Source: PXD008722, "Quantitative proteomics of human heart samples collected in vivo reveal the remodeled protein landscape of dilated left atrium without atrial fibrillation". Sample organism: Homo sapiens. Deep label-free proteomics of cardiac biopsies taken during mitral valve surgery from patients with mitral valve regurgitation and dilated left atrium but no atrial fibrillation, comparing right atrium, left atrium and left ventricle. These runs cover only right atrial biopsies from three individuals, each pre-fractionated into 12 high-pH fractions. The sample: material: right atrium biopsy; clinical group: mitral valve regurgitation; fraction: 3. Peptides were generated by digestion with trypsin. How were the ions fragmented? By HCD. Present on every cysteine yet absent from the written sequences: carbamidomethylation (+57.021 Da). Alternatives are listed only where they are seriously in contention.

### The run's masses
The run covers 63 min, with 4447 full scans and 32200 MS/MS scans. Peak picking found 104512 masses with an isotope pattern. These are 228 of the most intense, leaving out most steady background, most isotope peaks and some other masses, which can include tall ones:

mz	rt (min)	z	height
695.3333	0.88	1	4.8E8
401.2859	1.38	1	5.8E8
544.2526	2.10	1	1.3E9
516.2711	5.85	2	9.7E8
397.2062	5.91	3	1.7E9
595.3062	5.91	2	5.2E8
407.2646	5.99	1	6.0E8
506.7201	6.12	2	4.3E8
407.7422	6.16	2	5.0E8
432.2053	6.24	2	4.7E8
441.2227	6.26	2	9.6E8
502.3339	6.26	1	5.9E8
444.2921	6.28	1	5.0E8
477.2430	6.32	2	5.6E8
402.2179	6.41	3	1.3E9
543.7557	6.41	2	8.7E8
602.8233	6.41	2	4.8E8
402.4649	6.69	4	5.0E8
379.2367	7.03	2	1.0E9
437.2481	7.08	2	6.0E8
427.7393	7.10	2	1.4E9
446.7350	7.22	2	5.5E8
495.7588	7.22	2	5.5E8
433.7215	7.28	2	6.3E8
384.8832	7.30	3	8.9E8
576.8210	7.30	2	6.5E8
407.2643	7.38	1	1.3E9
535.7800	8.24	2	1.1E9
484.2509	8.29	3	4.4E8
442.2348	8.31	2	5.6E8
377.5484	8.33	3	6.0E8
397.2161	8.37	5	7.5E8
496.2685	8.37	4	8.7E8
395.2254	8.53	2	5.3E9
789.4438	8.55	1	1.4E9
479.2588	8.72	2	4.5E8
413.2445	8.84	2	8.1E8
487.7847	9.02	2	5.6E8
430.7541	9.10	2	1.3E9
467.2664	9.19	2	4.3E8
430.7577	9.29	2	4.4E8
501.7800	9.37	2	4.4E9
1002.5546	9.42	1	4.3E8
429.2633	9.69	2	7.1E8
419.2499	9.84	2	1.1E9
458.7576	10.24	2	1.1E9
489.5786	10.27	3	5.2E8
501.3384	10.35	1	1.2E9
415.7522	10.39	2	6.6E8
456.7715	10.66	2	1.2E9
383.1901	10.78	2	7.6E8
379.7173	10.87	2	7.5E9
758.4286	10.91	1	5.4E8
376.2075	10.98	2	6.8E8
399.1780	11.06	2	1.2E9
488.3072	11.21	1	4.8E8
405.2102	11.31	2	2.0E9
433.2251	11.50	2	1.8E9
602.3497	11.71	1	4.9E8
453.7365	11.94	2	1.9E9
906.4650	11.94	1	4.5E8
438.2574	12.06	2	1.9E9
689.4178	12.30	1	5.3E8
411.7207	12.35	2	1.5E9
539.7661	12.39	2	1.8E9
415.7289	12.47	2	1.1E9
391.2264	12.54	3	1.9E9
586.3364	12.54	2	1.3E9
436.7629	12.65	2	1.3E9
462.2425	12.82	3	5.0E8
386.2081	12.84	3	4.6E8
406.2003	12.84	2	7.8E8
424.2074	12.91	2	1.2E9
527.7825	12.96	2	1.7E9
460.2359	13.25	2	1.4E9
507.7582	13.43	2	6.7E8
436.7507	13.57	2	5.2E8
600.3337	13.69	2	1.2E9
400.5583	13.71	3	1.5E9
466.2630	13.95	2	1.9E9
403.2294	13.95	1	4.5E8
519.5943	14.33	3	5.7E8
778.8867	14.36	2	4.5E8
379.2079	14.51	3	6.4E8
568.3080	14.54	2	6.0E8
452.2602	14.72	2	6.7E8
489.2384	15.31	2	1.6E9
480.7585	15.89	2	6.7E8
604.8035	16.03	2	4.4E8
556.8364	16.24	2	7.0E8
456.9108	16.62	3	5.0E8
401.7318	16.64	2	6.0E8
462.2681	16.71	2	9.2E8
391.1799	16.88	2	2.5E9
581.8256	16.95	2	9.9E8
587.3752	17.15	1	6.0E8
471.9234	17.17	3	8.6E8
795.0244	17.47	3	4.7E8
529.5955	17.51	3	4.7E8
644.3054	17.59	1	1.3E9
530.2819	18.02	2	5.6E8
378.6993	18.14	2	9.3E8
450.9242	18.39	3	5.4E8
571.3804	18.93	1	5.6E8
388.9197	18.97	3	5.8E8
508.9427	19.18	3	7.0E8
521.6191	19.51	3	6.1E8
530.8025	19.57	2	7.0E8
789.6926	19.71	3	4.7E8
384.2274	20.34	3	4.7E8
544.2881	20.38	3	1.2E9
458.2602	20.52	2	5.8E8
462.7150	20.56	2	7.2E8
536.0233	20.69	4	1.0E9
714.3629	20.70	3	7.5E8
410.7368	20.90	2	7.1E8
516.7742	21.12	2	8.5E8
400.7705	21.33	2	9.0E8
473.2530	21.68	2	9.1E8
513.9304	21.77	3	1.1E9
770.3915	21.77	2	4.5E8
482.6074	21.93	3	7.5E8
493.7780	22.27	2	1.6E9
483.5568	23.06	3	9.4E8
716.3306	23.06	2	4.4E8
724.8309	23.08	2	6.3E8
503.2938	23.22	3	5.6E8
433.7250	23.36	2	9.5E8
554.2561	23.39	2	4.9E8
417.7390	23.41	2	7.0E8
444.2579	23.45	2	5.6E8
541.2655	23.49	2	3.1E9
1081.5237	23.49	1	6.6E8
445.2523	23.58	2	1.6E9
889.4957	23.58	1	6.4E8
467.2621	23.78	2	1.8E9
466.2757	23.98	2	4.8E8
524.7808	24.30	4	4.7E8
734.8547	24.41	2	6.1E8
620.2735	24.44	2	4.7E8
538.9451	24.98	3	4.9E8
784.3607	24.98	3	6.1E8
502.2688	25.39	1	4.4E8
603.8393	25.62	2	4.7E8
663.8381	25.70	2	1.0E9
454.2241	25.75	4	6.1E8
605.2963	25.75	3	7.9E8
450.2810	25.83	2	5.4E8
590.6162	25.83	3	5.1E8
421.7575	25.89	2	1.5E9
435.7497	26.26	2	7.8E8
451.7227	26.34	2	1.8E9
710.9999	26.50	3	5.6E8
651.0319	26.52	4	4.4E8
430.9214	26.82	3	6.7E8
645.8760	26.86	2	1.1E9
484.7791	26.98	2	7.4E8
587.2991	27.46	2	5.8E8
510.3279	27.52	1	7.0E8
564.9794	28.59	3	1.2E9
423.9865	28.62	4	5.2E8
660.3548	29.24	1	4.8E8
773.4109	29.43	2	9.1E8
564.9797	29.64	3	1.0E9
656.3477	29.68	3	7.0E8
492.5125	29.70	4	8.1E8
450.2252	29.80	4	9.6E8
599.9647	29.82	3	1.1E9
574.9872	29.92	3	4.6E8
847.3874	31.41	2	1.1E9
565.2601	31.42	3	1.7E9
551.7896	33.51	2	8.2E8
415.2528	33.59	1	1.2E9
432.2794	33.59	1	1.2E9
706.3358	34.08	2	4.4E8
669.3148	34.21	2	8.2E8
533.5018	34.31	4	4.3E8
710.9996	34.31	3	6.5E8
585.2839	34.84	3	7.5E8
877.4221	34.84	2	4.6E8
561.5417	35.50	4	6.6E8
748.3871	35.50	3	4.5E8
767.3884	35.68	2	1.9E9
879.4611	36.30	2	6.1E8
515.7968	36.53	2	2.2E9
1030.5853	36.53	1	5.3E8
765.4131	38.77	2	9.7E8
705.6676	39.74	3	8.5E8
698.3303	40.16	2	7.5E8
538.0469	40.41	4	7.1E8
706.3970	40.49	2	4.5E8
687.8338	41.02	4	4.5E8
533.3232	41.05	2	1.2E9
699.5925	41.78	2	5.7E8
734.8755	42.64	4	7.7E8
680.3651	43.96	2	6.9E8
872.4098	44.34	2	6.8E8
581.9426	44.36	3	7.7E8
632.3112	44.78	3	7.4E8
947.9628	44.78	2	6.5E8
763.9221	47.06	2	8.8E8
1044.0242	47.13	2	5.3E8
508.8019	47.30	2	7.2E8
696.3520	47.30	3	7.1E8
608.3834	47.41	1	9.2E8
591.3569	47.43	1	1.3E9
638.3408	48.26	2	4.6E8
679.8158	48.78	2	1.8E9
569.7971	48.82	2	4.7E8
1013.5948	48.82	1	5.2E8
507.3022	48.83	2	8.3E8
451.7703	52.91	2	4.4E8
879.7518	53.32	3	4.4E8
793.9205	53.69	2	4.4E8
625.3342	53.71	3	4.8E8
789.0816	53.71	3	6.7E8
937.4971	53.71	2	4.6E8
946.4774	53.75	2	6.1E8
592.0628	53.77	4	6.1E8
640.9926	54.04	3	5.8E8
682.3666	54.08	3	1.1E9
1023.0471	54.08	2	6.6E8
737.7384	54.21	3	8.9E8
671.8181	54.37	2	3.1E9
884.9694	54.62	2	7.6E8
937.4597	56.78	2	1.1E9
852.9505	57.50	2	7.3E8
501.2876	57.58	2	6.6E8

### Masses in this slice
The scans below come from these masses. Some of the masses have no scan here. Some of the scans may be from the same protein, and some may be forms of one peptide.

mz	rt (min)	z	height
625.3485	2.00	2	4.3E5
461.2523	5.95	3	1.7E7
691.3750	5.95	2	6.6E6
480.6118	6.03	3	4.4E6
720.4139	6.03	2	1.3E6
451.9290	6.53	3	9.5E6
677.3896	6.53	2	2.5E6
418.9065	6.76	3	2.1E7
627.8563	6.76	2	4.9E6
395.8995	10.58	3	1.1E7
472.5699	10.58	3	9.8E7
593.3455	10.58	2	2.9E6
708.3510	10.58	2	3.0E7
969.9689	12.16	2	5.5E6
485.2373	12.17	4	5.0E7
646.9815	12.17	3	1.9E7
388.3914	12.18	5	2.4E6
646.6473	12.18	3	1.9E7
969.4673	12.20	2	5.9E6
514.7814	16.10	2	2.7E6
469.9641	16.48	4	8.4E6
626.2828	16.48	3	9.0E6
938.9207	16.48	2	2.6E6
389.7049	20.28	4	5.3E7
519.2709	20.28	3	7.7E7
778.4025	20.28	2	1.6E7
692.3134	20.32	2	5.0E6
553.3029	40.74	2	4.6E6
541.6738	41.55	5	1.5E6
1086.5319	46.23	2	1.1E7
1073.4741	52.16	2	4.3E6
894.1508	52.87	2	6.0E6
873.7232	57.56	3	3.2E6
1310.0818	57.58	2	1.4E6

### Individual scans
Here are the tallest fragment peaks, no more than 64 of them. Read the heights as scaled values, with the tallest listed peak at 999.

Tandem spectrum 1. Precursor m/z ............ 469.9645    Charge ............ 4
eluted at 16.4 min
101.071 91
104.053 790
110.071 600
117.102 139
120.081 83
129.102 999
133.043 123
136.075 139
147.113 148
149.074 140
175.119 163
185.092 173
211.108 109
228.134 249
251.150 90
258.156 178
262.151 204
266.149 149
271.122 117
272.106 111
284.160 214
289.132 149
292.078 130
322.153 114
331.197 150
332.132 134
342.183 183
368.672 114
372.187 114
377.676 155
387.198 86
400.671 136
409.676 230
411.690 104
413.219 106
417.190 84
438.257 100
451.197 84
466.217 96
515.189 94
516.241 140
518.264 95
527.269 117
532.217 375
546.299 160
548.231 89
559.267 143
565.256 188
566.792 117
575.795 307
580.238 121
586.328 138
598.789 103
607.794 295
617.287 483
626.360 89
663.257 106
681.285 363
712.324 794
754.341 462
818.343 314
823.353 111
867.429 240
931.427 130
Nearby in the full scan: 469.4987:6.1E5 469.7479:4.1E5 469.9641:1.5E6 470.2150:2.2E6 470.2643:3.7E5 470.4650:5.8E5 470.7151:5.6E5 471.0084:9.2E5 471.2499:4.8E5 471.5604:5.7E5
Ions assigned: y1 +R 175.119 | y2 +M[Oxidation] 322.153 | y3 +E 451.197 | y4 +E 580.238 | y5 +T 681.285 | y6 +H 818.343 | y6++ 409.676 | y7 +L 931.427 | y7++ 466.217 | y9++ +SV 559.267 | y10++ +P 607.794 | b2 +MC 292.078 | b4 +KQ 548.231 | b5 +D 663.257 | b5++ 332.132 | y2-CH4SO 258.156 | y3-CH4SO 387.198 | y4-CH4SO 516.241 | y5-CH4SO 617.287 | y6-CH4SO 754.341 | y6-CH4SO++ 377.676 | y6-H2O++ 400.671 | y7-CH4SO 867.429 | y9-CH4SO++ 527.269 | y10-CH4SO++ 575.795 | internal PSV-H2O 266.149 | internal PSV 284.160 | internal KQD 372.187 | internal CKQ 417.190 | internal CKQD 532.217 | immonium Q 101.071 | immonium M 104.053 | immonium H 110.071 | immonium C(cam) 133.043
Ranked matches:
* MCKQDPSVLHTEEM[Oxidation]R, secure, 99%
Protein: Hsc70-interacting protein (ST13, P50502) (or a close relative)

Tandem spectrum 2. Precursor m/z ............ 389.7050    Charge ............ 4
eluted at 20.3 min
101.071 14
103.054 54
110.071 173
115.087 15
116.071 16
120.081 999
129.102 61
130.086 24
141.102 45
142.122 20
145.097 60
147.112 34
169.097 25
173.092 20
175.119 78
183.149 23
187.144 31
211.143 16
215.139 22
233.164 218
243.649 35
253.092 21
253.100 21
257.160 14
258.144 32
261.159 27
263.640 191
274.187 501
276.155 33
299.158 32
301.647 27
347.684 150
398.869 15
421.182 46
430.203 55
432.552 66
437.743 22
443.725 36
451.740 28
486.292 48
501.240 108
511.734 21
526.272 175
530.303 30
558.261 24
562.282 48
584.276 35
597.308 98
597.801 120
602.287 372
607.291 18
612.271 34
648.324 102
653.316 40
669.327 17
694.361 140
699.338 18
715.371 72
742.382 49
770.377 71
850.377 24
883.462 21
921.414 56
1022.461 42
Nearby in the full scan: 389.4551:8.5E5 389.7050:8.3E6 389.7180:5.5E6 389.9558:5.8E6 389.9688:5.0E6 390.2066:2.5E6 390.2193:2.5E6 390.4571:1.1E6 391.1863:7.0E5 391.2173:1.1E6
Ions assigned: y1 +R 175.119 | y2 +V 274.187 | y4 +HD 526.272 | y4++ 263.640 | y5 +A 597.308 | y5++ 299.158 | y6 +P 694.361 | y6++ 347.684 | y10++ 562.282 | y11++ +A 597.801 | y11+++ 398.869 | y12++ +T 648.324 | y12+++ 432.552 | b2 +FL 261.159 | y2-NH3 257.160 | a2 233.164 | internal PA-CO 141.102 | internal TA-CO 145.097 | internal PA 169.097 | internal TA 173.092 | internal LT-CO 187.144 | internal LT 215.139 | internal HD 253.092 | internal DPAH 421.182 | internal GRTD 430.203 | immonium H 110.071 | immonium F 120.081
Ranked matches:
* FLTAGRTDPAHDVR, secure, 99%
Protein: Collagen alpha-1(VI) chain (COL6A1, P12109)

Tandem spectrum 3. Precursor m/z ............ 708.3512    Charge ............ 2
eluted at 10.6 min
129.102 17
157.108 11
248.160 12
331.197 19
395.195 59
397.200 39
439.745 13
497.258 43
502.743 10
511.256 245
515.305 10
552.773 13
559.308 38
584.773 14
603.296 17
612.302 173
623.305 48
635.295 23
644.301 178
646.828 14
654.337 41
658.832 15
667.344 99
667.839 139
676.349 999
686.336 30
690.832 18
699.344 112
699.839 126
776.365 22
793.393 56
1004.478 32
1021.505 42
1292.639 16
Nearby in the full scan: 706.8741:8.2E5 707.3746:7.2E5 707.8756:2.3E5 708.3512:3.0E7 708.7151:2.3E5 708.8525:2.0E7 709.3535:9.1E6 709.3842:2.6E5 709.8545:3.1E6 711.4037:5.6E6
Ions assigned: y2 +TK 248.160 | y3 +M[Oxidation] 395.195 | y5 +ID 623.305 | b4 515.305 | b6 +YD 793.393 | b6++ 397.200 | b8 +ID 1021.505 | b8++ 511.256 | b9++ +M[Oxidation] 584.773 | b10++ +T 635.295 | y1-H2O 129.102 | y3-CH4SO 331.197 | y5-CH4SO 559.308 | b6-NH3 776.365 | b8-NH3 1004.478 | b8-NH3++ 502.743 | precursor-CH4SO++ 676.349 | precursor-H2O++ 699.344 | precursor-NH3++ 699.839
Ranked matches:
* RTTRYDIDM[Oxidation]TK, secure, 99%
Protein: NADH dehydrogenase [ubiquinone] iron-sulfur protein 8, mitochondrial (NDUFS8, O00217)

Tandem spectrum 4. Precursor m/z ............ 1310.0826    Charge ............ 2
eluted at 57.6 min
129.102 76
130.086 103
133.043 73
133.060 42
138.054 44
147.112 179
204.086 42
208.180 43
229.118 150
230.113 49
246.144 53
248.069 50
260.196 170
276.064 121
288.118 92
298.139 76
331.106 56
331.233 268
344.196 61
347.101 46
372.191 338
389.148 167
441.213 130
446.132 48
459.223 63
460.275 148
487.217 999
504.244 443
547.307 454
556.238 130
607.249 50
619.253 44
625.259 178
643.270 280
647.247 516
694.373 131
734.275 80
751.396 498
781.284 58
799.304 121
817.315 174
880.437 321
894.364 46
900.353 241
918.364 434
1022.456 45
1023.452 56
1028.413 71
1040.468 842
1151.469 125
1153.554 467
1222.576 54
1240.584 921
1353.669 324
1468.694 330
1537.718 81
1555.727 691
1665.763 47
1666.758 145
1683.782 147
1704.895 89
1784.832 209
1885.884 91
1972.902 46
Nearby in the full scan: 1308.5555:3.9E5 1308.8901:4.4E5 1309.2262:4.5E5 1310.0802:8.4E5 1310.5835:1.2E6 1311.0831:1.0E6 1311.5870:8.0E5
Ions assigned: y1 +K 147.112 | y2 +L 260.196 | y3 +A 331.233 | y4 +E 460.275 | y5 +S 547.307 | y6 +F 694.373 | y7 +G 751.396 | y8 +E 880.437 | y9 +C 1040.468 | y10 +L 1153.554 | y11 +S 1240.584 | y12 +L 1353.669 | y13 +D 1468.694 | y14 +S 1555.727 | y15 +Q 1683.782 | y16 +T 1784.832 | y17 +T 1885.884 | y18 +S 1972.902 | b3 +[Gln->pyro-Glu]-QFL 372.191 | b4 +D 487.217 | b5 +C 647.247 | b6 +S 734.275 | b10 1151.469 | y1-H2O 129.102 | y1-NH3 130.086 | y9-H2O 1022.456 | y11-H2O 1222.576 | y14-H2O 1537.718 | y15-H2O 1665.763 | y15-NH3 1666.758 | b7-H2O 817.315 | b8-H2O 918.364 | a3 344.196 | a4 459.223 | a5 619.253 | internal LD 229.118 | internal TQ 230.113 | internal CS 248.069 | internal DC 276.064 | internal SEA 288.118 | internal CEG 347.101 | internal LDC 389.148 | immonium C(cam) 133.043 | y9-H2O M+1 1023.452
Ranked matches:
* [Gln->pyro-Glu]-QFLDCSTTQSDLSLCEGFSEALK, secure, 99%
Protein: Coiled-coil-helix-coiled-coil-helix domain-containing protein 10, mitochondrial (CHCHD10, Q8WYQ3)

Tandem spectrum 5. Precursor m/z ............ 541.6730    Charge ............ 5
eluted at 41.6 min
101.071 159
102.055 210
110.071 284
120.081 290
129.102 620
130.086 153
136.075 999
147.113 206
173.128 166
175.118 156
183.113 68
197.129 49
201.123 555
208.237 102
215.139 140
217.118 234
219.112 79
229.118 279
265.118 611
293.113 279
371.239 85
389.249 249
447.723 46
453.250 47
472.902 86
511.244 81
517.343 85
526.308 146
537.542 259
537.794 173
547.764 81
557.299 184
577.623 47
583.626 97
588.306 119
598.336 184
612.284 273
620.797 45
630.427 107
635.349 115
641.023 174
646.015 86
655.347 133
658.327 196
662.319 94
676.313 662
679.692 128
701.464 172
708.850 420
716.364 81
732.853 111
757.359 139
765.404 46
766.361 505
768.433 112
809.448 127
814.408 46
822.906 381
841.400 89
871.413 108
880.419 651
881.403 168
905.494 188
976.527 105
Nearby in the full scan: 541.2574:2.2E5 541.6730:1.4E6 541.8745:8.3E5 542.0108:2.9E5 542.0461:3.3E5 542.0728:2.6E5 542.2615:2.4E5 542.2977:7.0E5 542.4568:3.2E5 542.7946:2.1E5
Ions assigned: -
Ranked matches: unknown

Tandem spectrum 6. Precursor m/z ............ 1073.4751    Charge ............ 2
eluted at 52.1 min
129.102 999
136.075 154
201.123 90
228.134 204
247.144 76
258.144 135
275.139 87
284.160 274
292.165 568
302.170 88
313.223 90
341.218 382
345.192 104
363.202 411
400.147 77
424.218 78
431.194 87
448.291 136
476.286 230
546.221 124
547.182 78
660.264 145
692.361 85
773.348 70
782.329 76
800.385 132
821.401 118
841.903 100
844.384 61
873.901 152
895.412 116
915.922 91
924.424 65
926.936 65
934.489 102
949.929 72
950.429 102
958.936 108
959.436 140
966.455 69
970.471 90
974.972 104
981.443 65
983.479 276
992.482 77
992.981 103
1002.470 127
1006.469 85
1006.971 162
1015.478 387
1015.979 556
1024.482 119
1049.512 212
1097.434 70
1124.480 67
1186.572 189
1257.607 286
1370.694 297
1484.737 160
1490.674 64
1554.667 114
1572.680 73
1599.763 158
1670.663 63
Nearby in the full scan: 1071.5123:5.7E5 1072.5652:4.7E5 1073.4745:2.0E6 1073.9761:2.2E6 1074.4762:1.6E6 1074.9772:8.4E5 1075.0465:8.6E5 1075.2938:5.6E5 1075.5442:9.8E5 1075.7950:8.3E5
Ions assigned: -
Ranked matches: no confident match

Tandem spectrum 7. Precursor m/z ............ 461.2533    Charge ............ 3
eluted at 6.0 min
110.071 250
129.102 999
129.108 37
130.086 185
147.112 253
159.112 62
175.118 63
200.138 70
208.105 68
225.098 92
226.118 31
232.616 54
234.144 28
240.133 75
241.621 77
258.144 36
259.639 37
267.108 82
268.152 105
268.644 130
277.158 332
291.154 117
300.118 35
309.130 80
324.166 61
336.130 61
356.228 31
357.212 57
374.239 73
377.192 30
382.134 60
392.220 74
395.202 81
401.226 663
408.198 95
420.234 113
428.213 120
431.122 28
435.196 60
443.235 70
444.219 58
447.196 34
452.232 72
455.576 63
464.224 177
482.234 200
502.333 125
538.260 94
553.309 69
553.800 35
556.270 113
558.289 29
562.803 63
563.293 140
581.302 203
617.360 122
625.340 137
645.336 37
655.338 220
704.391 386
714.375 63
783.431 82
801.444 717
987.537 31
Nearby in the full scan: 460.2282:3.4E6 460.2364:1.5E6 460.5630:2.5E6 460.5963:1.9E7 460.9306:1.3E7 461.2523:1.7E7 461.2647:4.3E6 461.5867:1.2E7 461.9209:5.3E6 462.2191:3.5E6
Ions assigned: y1 +K 147.112 | y3 +QV 374.239 | y4 +K 502.333 | y5 +D 617.360 | y6 +S 704.391 | y7 +P 801.444 | y7++ 401.226 | y9 +SV 987.537 | y10++ +H 562.803 | b2 +KE 258.144 | b3 +H 395.202 | b4 +S 482.234 | b4++ 241.621 | b5 +V 581.302 | b5++ 291.154 | y1-H2O 129.102 | y1-NH3 130.086 | y3-H2O 356.228 | y3-NH3 357.212 | y7-H2O 783.431 | y7-H2O++ 392.220 | y10-H2O++ 553.800 | b2-H2O 240.133 | b3-H2O 377.192 | b4-H2O 464.224 | b4-H2O++ 232.616 | b5-H2O 563.293 | a5 553.309 | precursor-NH3+++ 455.576 | internal HS 225.098 | internal EH 267.108 | internal PSD 300.118 | internal HSV 324.166 | internal PSDK 428.213 | internal PSDKQ 556.270 | internal PSDKQV 655.338 | immonium H 110.071
Ranked matches:
* KEHSVPSDKQVK, secure, 99%
Protein: Triadin (TRDN, Q13061)

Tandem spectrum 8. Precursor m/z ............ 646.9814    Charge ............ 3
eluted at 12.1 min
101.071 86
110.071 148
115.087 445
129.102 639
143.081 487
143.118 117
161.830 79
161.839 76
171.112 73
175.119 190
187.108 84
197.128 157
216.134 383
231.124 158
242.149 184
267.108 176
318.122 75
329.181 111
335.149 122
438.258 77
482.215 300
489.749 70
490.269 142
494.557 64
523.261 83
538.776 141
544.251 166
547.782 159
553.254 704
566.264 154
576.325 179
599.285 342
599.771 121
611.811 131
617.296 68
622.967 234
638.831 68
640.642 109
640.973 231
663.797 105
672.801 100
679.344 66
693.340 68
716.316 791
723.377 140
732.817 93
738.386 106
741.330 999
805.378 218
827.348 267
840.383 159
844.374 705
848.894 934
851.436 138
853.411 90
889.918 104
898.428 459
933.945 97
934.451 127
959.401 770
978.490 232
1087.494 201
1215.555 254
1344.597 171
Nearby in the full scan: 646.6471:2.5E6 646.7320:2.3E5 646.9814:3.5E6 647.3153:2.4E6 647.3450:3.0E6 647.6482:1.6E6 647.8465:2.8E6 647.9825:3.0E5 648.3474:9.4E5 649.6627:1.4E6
Ions assigned: y1 +R 175.119 | y2 +C 335.149 | y3 +F 482.215 | y4 +A 553.254 | y5 +Y 716.316 | y6 +Q 844.374 | y7 +D 959.401 | y8 +K 1087.494 | y8++ 544.251 | y9 +Q 1215.555 | y10 +E 1344.597 | y10++ 672.801 | y11++ +H 741.330 | y12++ +K 805.378 | y13++ +S 848.894 | y13+++ 566.264 | y14++ +V 898.428 | y14+++ 599.285 | y15++ +A 933.945 | y15+++ 622.967 | b2 +AA 143.081 | b3 +V 242.149 | b4 +S 329.181 | b7 +KHE 723.377 | b8 +Q 851.436 | b9++ +K 490.269 | b10++ +D 547.782 | b11++ +Q 611.811 | b12++ +Y 693.340 | y2-NH3 318.122 | y6-NH3 827.348 | y9-NH3++ 599.771 | y10-H2O++ 663.797 | y11-NH3++ 732.817 | y13-NH3++ 840.383 | y14-NH3++ 889.918 | b6-H2O 576.325 | b10-H2O++ 538.776 | a2 115.087 | precursor-H2O+++ 640.642 | precursor-NH3+++ 640.973 | internal AV-CO 143.118 | internal AV 171.112 | internal VS 187.108 | internal SK 216.134 | internal HE 267.108 | internal KHEQ 523.261 | immonium Q 101.071 | immonium H 110.071 | y15++ M+1 934.451
Ranked matches:
* AAVSKHEQKDQYAFCR with an M+1 precursor, secure, 99%
Protein: Triadin (TRDN, Q13061)

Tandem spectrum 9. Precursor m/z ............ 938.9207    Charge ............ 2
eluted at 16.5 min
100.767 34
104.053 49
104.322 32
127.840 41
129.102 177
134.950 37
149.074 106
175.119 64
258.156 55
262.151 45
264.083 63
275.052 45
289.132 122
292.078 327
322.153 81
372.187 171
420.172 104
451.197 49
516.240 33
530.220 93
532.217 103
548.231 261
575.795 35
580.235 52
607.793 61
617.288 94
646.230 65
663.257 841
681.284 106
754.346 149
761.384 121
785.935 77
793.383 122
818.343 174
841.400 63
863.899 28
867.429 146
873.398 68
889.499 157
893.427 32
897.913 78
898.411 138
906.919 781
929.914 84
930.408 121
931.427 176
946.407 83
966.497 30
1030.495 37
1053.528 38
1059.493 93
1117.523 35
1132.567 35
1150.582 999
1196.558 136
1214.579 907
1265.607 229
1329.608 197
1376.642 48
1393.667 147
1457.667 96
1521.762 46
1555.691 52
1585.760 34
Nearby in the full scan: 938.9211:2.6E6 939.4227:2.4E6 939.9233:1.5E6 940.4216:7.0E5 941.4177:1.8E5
Same neutral mass as scan 1, in a different charge state and at about the same time. Shared peaks include that scan's y1, y2, y3, y4, y5, y6, y7 and y10++.
Ions assigned: y1 +R 175.119 | y2 +M[Oxidation] 322.153 | y3 +E 451.197 | y4 +E 580.235 | y5 +T 681.284 | y6 +H 818.343 | y7 +L 931.427 | y8 +V 1030.495 | y9 +S 1117.523 | y10 +P 1214.579 | y10++ 607.793 | y11 +D 1329.608 | y12 +Q 1457.667 | y13 +K 1585.760 | y13++ 793.383 | y14++ +C 873.398 | b2 +MC 292.078 | b3 +K 420.172 | b4 +Q 548.231 | b5 +D 663.257 | b8 +PSV 946.407 | b9 +L 1059.493 | b10 +H 1196.558 | b13 +TEE 1555.691 | y2-CH4SO 258.156 | y4-CH4SO 516.240 | y5-CH4SO 617.288 | y6-CH4SO 754.346 | y7-CH4SO 867.429 | y8-CH4SO 966.497 | y9-CH4SO 1053.528 | y10-CH4SO 1150.582 | y10-CH4SO++ 575.795 | y11-CH4SO 1265.607 | y12-CH4SO 1393.667 | y13-CH4SO 1521.762 | y13-CH4SO++ 761.384 | y14-CH4SO++ 841.400 | b4-H2O 530.220 | b5-NH3 646.230 | a2 264.083 | precursor-CH4SO++ 906.919 | precursor-H2O++ 929.914 | precursor-NH3++ 930.408 | internal CK 289.132 | internal KQD 372.187 | internal CKQD 532.217 | immonium M 104.053
Ranked matches:
* MCKQDPSVLHTEEM[Oxidation]R, secure, 99%
Protein: Hsc70-interacting protein (ST13, P50502) (or a close relative)

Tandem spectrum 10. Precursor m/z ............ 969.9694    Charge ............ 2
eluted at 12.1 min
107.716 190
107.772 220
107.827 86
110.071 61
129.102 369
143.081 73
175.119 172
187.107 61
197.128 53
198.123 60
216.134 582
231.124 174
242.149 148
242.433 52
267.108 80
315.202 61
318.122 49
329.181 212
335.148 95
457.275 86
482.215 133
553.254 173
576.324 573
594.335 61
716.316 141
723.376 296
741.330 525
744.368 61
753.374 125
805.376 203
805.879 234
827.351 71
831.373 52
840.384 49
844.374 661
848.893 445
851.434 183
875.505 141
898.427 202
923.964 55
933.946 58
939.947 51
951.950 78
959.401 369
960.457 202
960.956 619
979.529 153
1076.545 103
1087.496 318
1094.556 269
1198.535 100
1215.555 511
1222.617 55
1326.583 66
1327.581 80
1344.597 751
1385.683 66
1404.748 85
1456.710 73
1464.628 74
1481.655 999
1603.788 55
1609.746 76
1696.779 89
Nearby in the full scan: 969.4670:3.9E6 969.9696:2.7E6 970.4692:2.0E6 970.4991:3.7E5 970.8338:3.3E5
Ions assigned: y1 +R 175.119 | y2 +C 335.148 | y3 +F 482.215 | y4 +A 553.254 | y5 +Y 716.316 | y6 +Q 844.374 | y7 +D 959.401 | y8 +K 1087.496 | y9 +Q 1215.555 | y10 +E 1344.597 | y11 +H 1481.655 | y11++ 741.330 | y12 +K 1609.746 | y12++ 805.376 | y13 +S 1696.779 | y13++ 848.893 | y14++ +V 898.427 | y15++ +A 933.946 | b2 +AA 143.081 | b3 +V 242.149 | b4 +S 329.181 | b5 +K 457.275 | b6 +H 594.335 | b7 +E 723.376 | b8 +Q 851.434 | b9 +K 979.529 | b10 +D 1094.556 | b11 +Q 1222.617 | b12 +Y 1385.683 | b13 +A 1456.710 | b14 +F 1603.788 | y2-NH3 318.122 | y6-NH3 827.351 | y9-NH3 1198.535 | y10-H2O 1326.583 | y10-NH3 1327.581 | y11-NH3 1464.628 | y13-NH3++ 840.384 | b6-H2O 576.324 | b10-H2O 1076.545 | precursor-H2O++ 960.457 | precursor-NH3++ 960.956 | internal VS 187.107 | internal SK-H2O 198.123 | internal SK 216.134 | internal HE 267.108 | internal VSK 315.202 | immonium H 110.071 | y12++ M+1 805.879
Ranked matches:
* AAVSKHEQKDQYAFCR with an M+1 precursor, secure, 99%
Protein: Triadin (TRDN, Q13061)

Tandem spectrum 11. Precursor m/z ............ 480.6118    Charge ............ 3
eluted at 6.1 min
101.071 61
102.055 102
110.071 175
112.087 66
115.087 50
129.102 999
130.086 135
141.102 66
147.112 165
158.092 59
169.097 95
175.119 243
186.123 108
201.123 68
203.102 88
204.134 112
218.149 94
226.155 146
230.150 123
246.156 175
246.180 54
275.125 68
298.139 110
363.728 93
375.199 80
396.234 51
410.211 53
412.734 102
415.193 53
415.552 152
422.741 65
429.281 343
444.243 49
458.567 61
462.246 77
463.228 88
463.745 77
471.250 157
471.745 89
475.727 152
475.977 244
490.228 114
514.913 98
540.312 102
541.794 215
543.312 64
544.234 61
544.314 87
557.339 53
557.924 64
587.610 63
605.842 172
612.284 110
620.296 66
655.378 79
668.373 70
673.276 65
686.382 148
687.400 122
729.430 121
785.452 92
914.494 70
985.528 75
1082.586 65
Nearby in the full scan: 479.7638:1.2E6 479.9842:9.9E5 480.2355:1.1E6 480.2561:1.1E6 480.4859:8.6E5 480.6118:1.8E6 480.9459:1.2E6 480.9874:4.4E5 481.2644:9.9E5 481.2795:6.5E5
Ions assigned: y1 +K 147.112 | y2 +G 204.134 | y4 +PK 429.281 | y5 +Q 557.339 | y6 +E 686.382 | y7 +V 785.452 | y8 +E 914.494 | y9 +A 985.528 | y10 +P 1082.586 | y10++ 541.794 | y11++ +K 605.842 | b2 +TK 230.150 | b6 655.378 | y1-H2O 129.102 | y1-NH3 130.086 | y2-H2O 186.123 | y5-NH3 540.312 | y6-H2O 668.373 | internal PAE 298.139 | immonium Q 101.071 | immonium E 102.055
Ranked matches:
* TKKPAEVEQPKGK, secure, 99%
Protein: Triadin (TRDN, Q13061)

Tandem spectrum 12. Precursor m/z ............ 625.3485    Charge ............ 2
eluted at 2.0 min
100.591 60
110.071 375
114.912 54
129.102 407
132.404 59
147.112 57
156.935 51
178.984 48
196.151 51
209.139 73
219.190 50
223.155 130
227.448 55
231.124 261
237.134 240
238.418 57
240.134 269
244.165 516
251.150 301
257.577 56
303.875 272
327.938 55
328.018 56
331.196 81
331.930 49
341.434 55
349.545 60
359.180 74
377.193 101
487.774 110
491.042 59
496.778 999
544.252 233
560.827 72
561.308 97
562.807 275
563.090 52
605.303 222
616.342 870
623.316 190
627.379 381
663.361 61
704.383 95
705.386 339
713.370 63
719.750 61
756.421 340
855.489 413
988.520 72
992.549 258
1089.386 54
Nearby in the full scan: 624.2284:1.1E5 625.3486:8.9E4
Ions assigned: y1 +K 147.112 | y2 +P 244.165 | y3 +S 331.196 | y6 +PAK 627.379 | y7 +E 756.421 | y8 +V 855.489 | y9 +H 992.549 | y9++ 496.778 | y10++ +K 560.827 | b5 623.316 | y1-H2O 129.102 | y9-H2O++ 487.774 | b2-H2O 240.134 | b3-H2O 377.193 | b5-H2O 605.303 | b9-H2O 988.520 | precursor-H2O++ 616.342 | internal HV-CO 209.139 | internal HV 237.134 | immonium H 110.071
Ranked matches:
* EKHVEPAKSPK, secure, 99%
Protein: Triadin (TRDN, Q13061)

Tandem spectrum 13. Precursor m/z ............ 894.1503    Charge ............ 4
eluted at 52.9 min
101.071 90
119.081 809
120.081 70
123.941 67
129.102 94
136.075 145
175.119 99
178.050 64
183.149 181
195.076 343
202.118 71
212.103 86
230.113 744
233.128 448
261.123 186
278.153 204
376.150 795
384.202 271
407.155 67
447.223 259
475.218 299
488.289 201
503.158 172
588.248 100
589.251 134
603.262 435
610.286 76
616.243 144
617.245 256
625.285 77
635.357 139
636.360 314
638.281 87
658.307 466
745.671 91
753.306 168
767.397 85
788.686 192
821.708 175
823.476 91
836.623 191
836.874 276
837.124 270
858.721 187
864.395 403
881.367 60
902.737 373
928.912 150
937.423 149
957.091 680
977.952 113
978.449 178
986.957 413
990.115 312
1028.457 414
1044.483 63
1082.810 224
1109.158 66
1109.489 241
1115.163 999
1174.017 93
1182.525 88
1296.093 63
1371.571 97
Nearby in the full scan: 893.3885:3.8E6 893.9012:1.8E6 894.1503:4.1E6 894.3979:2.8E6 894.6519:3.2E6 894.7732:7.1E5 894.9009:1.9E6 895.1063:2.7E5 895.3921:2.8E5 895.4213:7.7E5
Ions assigned: y1 +R 175.119 | y5 767.397 | y5++ 384.202 | y8++ +CYD 603.262 | y15++ 937.423 | y15+++ 625.285 | y16++ +V 986.957 | y16+++ 658.307 | y18+++ +FD 745.671 | y19++ +E 1182.525 | y19+++ 788.686 | y20+++ +V 821.708 | y21++ +Q 1296.093 | y21+++ 864.395 | y22+++ +D 902.737 | y23+++ +Y 957.091 | y24+++ +V 990.115 | y25+++ +D 1028.457 | y26+++ +Y 1082.810 | y27+++ +P 1115.163 | y27++++ 836.623 | b2 +TQ 230.113 | y15-NH3++ 928.912 | y16-H2O++ 977.952 | y16-NH3++ 978.449 | y18-NH3++ 1109.489 | y19-NH3++ 1174.017 | b2-H2O 212.103 | a2 202.118 | internal PY-CO 233.128 | internal PY 261.123 | internal PYD 376.150 | internal YDQ 407.155 | internal PYDV 475.218 | internal PYDVY 638.281 | internal PYDVYD 753.306 | immonium Q 101.071 | immonium F 120.081 | immonium Y 136.075 | y27++++ M+1 836.874 | y27++++ M+2 837.124
Ranked matches:
* TQPYDVYDQVEFDVPVGSRGDCYDRYLCR with an M+1 precursor, secure, 98%
Protein: NADH dehydrogenase [ubiquinone] iron-sulfur protein 2, mitochondrial (NDUFS2, O75306)

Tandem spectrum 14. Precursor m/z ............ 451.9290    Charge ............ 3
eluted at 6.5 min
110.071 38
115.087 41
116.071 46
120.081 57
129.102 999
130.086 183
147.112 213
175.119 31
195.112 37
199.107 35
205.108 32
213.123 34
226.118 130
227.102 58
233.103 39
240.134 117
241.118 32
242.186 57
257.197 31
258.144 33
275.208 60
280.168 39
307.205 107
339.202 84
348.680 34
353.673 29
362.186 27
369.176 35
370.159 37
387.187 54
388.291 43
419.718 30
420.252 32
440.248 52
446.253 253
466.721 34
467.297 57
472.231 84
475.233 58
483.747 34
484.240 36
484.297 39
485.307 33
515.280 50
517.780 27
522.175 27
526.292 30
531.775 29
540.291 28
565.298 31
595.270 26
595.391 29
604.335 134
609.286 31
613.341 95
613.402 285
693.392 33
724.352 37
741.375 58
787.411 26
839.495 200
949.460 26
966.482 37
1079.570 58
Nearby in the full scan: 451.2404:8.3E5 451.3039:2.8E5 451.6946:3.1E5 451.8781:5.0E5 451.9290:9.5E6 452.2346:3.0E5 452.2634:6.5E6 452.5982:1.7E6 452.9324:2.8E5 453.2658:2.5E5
Ions assigned: y1 +K 147.112 | y2 +K 275.208 | y3 +I 388.291 | y5 +PQ 613.402 | y5++ 307.205 | y7 +PE 839.495 | y7++ 420.252 | y8++ +K 484.297 | y10++ +EE 613.341 | b2 +KE 258.144 | b3 +E 387.187 | b4 +K 515.280 | b6 +PE 741.375 | b7++ +P 419.718 | b8 +Q 966.482 | b8++ 483.747 | b9 +I 1079.570 | b9++ 540.291 | b10++ +K 604.335 | y1-H2O 129.102 | y1-NH3 130.086 | y2-H2O 257.197 | b2-H2O 240.134 | b2-NH3 241.118 | b3-H2O 369.176 | b3-NH3 370.159 | b6-NH3 724.352 | b6-H2O++ 362.186 | b8-NH3 949.460 | b8-NH3++ 475.233 | b9-NH3++ 531.775 | precursor-NH3+++ 446.253 | internal PE-CO 199.107 | internal PQ 226.118 | internal PE 227.102 | internal IK 242.186 | internal PQI 339.202 | internal PQIK 467.297 | internal EEKP 484.240 | internal PEPQI 565.298 | internal PEPQIK 693.392
Ranked matches:
* KEEKPEPQIKK, secure, 99%
Protein: Triadin (TRDN, Q13061)

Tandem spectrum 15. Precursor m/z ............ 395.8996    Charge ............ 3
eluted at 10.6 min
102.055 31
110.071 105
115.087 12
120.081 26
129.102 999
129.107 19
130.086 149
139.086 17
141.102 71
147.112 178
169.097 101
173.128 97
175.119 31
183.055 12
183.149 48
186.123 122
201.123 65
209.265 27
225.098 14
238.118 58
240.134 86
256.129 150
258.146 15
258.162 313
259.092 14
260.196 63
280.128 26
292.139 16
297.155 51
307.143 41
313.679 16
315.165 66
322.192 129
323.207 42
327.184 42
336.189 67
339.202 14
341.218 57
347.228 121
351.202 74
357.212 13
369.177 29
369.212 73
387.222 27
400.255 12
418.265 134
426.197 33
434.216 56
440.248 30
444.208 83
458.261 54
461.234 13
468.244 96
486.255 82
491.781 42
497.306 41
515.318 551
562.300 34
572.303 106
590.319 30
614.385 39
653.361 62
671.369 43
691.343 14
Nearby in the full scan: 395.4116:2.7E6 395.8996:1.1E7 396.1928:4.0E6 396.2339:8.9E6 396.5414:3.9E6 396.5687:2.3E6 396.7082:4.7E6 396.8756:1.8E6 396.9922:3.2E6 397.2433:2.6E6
Ions assigned: y1 +K 147.112 | y2 +L 260.196 | y3 +S 347.228 | y4 +A 418.265 | y5 +P 515.318 | y5++ 258.162 | y6 +V 614.385 | b2 +GK 186.123 | b3 +E 315.165 | b4 +E 444.208 | b5 +K 572.303 | b6 +V 671.369 | b6++ 336.189 | y1-H2O 129.102 | y1-NH3 130.086 | y4-H2O 400.255 | y4-NH3++ 201.123 | y5-H2O 497.306 | y9-H2O++ 491.781 | b2-NH3 169.097 | b3-H2O 297.155 | b4-H2O 426.197 | b6-H2O 653.361 | b6-H2O++ 327.184 | internal PAS-H2O 238.118 | internal KE-H2O 240.134 | internal PAS 256.129 | internal KE 258.146 | internal EE 259.092 | internal EKV-H2O 339.202 | internal EKV 357.212 | internal PASL 369.212 | internal EEKV 486.255 | immonium E 102.055
Ranked matches:
* GKEEKVPASLK, secure, 99%
Protein: Triadin (TRDN, Q13061)

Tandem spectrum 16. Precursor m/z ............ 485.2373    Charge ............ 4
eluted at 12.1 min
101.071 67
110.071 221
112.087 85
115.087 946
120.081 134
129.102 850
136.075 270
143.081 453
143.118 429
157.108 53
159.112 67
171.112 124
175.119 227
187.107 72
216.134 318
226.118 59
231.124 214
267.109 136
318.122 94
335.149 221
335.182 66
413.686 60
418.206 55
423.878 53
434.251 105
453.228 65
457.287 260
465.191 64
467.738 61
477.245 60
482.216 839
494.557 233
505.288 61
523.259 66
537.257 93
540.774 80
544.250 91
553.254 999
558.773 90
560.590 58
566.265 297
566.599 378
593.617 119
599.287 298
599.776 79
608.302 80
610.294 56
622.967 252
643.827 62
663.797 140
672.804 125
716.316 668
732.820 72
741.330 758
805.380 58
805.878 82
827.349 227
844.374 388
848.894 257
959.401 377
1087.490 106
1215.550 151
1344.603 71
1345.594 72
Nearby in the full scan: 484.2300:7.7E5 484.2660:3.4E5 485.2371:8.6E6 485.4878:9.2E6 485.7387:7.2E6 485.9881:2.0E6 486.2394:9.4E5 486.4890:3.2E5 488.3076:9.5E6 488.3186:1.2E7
Ions assigned: y1 +R 175.119 | y2 +C 335.149 | y3 +F 482.216 | y4 +A 553.254 | y5 +Y 716.316 | y6 +Q 844.374 | y7 +D 959.401 | y8 +K 1087.490 | y8++ 544.250 | y9 +Q 1215.550 | y10 +E 1344.603 | y10++ 672.804 | y11++ +H 741.330 | y11+++ 494.557 | y12++ +K 805.380 | y12+++ 537.257 | y13++ +S 848.894 | y13+++ 566.265 | y14+++ +V 599.287 | y15+++ +A 622.967 | b2 +AA 143.081 | y1-H2O 157.108 | y2-NH3 318.122 | y3-NH3 465.191 | y6-NH3 827.349 | y10-H2O++ 663.797 | y11-NH3++ 732.820 | a2 115.087 | internal AV-CO 143.118 | internal VS-CO 159.112 | internal AV 171.112 | internal VS 187.107 | internal SK 216.134 | internal HE 267.109 | internal KHEQ 523.259 | immonium Q 101.071 | immonium H 110.071 | immonium R-NH3 112.087 | immonium F 120.081 | immonium Y 136.075 | y13+++ M+1 566.599 | y12++ M+1 805.878 | y10 M+1 1345.594
Ranked matches:
* AAVSKHEQKDQYAFCR, secure, 99%
Protein: Triadin (TRDN, Q13061)

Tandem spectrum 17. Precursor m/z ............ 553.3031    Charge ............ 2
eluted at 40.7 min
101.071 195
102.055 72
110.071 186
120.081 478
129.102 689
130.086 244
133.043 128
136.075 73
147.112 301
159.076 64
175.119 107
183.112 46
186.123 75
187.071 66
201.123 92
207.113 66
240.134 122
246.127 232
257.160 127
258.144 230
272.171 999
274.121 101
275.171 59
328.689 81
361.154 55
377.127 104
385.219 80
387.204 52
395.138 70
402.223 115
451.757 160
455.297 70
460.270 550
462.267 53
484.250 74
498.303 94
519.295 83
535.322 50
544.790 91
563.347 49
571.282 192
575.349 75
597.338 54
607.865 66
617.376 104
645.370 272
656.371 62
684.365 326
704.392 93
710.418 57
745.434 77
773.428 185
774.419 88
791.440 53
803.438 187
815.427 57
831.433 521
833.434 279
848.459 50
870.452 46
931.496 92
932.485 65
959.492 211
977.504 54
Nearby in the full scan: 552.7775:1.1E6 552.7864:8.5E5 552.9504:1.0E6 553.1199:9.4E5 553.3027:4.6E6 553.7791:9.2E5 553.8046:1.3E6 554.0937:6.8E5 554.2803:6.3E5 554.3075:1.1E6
Ions assigned: y1 +K 147.112 | y2 +Q 275.171 | y4 +LF 535.322 | y7++ +LRD 460.270 | b2 +AD 187.071 | b5 +LRD 571.282 | b6 +L 684.365 | b7 +F 831.433 | b8 +Q 959.492 | y1-H2O 129.102 | y1-NH3 130.086 | y2-H2O 257.160 | y2-NH3 258.144 | y7-NH3++ 451.757 | a2 159.076 | a6 656.371 | a7 803.438 | a8 931.496 | precursor-NH3++ 544.790 | internal DLR 385.219 | internal LRDL 498.303 | immonium Q 101.071 | immonium F 120.081
Ranked matches:
* ADLRDLFQK, secure, 99%
Protein: Carnitine O-palmitoyltransferase 1, muscle isoform (CPT1B, Q92523)

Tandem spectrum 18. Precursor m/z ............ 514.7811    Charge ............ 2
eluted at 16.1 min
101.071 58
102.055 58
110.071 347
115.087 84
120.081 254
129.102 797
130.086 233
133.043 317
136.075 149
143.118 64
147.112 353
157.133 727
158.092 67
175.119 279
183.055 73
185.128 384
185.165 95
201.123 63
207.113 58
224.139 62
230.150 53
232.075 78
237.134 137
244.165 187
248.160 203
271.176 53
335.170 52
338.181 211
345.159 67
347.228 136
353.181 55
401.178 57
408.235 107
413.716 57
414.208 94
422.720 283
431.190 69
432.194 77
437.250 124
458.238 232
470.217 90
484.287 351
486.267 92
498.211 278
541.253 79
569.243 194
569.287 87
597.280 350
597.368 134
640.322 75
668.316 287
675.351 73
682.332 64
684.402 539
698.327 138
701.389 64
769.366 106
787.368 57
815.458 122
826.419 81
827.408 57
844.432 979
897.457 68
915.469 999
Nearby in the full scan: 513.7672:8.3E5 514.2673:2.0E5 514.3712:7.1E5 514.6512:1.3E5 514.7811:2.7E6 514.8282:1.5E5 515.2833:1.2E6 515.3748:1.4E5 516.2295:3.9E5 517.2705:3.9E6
Ions assigned: y1 +K 147.112 | y2 +T 248.160 | y3 +V 347.228 | y4 +H 484.287 | y5 +L 597.368 | y6 +S 684.402 | y7 +C 844.432 | y7++ 422.720 | y8 +A 915.469 | y8++ 458.238 | b2 +IA 185.128 | b3 +C 345.159 | b4 +S 432.194 | b6 +LH 682.332 | y1-H2O 129.102 | y1-NH3 130.086 | y2-H2O 230.150 | y7-H2O 826.419 | y7-NH3 827.408 | y7-H2O++ 413.716 | y7-NH3++ 414.208 | y8-H2O 897.457 | a2 157.133 | internal SL 201.123 | internal AC 232.075 | internal HV 237.134 | internal SLH 338.181 | internal SLHV 437.250 | internal CSLH 498.211 | immonium H 110.071 | immonium C(cam) 133.043
Ranked matches:
* IACSLHVTK, secure, 99%
Protein: Oxidoreductase NAD-binding domain-containing protein 1 (OXNAD1, Q96HP4)

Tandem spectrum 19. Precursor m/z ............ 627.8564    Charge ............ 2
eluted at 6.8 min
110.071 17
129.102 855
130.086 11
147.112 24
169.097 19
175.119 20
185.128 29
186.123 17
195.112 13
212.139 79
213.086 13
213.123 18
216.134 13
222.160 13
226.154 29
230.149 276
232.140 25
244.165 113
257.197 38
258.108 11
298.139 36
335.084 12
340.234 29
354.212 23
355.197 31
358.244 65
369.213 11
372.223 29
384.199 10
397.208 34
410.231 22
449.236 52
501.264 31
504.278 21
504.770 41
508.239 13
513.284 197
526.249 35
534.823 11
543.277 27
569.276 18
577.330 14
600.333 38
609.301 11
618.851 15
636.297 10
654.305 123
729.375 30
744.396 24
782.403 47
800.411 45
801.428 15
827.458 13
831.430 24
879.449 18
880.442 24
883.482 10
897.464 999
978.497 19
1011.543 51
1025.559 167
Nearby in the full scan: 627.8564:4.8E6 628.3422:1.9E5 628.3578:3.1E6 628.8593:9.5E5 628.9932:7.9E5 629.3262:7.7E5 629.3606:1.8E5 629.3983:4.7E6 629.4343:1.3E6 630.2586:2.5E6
Relative to scan 11, the neutral mass is about 185.12 Da lighter. Recurring here: scan 11's b2 and y1. Shifted by that mass: that scan's y4 to 244.165 (y2 here), y5 to 372.223 (y3 here), y6 to 501.264 (y4 here), y7 to 600.333 (y5 here), y8 to 729.375 (y6 here).
Ions assigned: y1 +K 147.112 | y2 +P 244.165 | y3 +Q 372.223 | y4 +E 501.264 | y5 +V 600.333 | y6 +E 729.375 | y7 +A 800.411 | y8 +P 897.464 | y8++ 449.236 | y9 +K 1025.559 | y9++ 513.284 | y10++ +K 577.330 | b2 +TK 230.149 | b3 +K 358.244 | b8 883.482 | b9 +Q 1011.543 | y1-H2O 129.102 | y1-NH3 130.086 | y2-H2O 226.154 | y3-H2O 354.212 | y3-NH3 355.197 | y7-H2O 782.403 | y8-H2O 879.449 | y8-NH3 880.442 | y9-H2O++ 504.278 | y9-NH3++ 504.770 | b2-H2O 212.139 | b2-NH3 213.123 | b3-H2O 340.234 | b7-NH3++ 369.213 | precursor-H2O++ 618.851 | internal PA 169.097 | internal KK 257.197 | internal EQ 258.108 | internal PAE 298.139 | internal PAEV 397.208 | internal PAEVE 526.249 | internal PAEVEQ 654.305
Ranked matches:
* TKKPAEVEQPK, secure, 99%
Protein: Triadin (TRDN, Q13061)

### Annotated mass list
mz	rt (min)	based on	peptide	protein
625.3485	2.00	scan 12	EKHVEPAKSPK	TRDN
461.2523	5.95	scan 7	KEHSVPSDKQVK	TRDN
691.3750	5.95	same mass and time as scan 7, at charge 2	KEHSVPSDKQVK	TRDN
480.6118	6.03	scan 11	TKKPAEVEQPKGK	TRDN
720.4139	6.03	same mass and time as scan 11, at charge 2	TKKPAEVEQPKGK	TRDN
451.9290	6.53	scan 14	KEEKPEPQIKK	TRDN
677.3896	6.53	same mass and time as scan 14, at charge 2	KEEKPEPQIKK	TRDN
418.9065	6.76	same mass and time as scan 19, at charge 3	TKKPAEVEQPK	TRDN
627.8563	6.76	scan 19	TKKPAEVEQPK	TRDN
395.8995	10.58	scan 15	GKEEKVPASLK	TRDN
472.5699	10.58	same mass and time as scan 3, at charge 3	RTTRYDIDM[Oxidation]TK	NDUFS8
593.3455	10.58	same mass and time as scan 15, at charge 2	GKEEKVPASLK	TRDN
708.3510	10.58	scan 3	RTTRYDIDM[Oxidation]TK	NDUFS8
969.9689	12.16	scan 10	AAVSKHEQKDQYAFCR with an M+1 precursor	TRDN
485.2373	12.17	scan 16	AAVSKHEQKDQYAFCR	TRDN
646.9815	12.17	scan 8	AAVSKHEQKDQYAFCR with an M+1 precursor	TRDN
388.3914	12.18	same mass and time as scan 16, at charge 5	AAVSKHEQKDQYAFCR	TRDN
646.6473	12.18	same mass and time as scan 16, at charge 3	AAVSKHEQKDQYAFCR	TRDN
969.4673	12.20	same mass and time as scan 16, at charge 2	AAVSKHEQKDQYAFCR	TRDN
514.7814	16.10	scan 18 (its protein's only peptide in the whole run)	IACSLHVTK	OXNAD1 (rests on one peptide)
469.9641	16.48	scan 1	MCKQDPSVLHTEEM[Oxidation]R	ST13 (or a close relative)
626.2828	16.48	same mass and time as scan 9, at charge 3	MCKQDPSVLHTEEM[Oxidation]R	ST13 (or a close relative)
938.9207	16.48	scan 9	MCKQDPSVLHTEEM[Oxidation]R	ST13 (or a close relative)
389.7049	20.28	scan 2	FLTAGRTDPAHDVR	COL6A1
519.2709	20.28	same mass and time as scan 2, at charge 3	FLTAGRTDPAHDVR	COL6A1
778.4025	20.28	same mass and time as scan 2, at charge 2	FLTAGRTDPAHDVR	COL6A1
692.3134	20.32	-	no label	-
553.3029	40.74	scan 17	ADLRDLFQK	CPT1B
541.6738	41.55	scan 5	no label	-
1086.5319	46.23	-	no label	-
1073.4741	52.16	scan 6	no label	-
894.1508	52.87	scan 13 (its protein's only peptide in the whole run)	TQPYDVYDQVEFDVPVGSRGDCYDRYLCR with an M+1 precursor	NDUFS2 (rests on one peptide)
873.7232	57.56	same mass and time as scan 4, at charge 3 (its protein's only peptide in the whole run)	[Gln->pyro-Glu]-QFLDCSTTQSDLSLCEGFSEALK	CHCHD10 (rests on one peptide)
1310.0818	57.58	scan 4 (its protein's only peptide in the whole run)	[Gln->pyro-Glu]-QFLDCSTTQSDLSLCEGFSEALK	CHCHD10 (rests on one peptide)

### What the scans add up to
- Scans 7, 8, 10, 11, 12, 14, 15, 16 and 19: 7 peptides of Triadin (TRDN, Q13061). These scans cover residues 256-271, 383-395, 401-423, 478-488 and 518-528 of its 729 residues.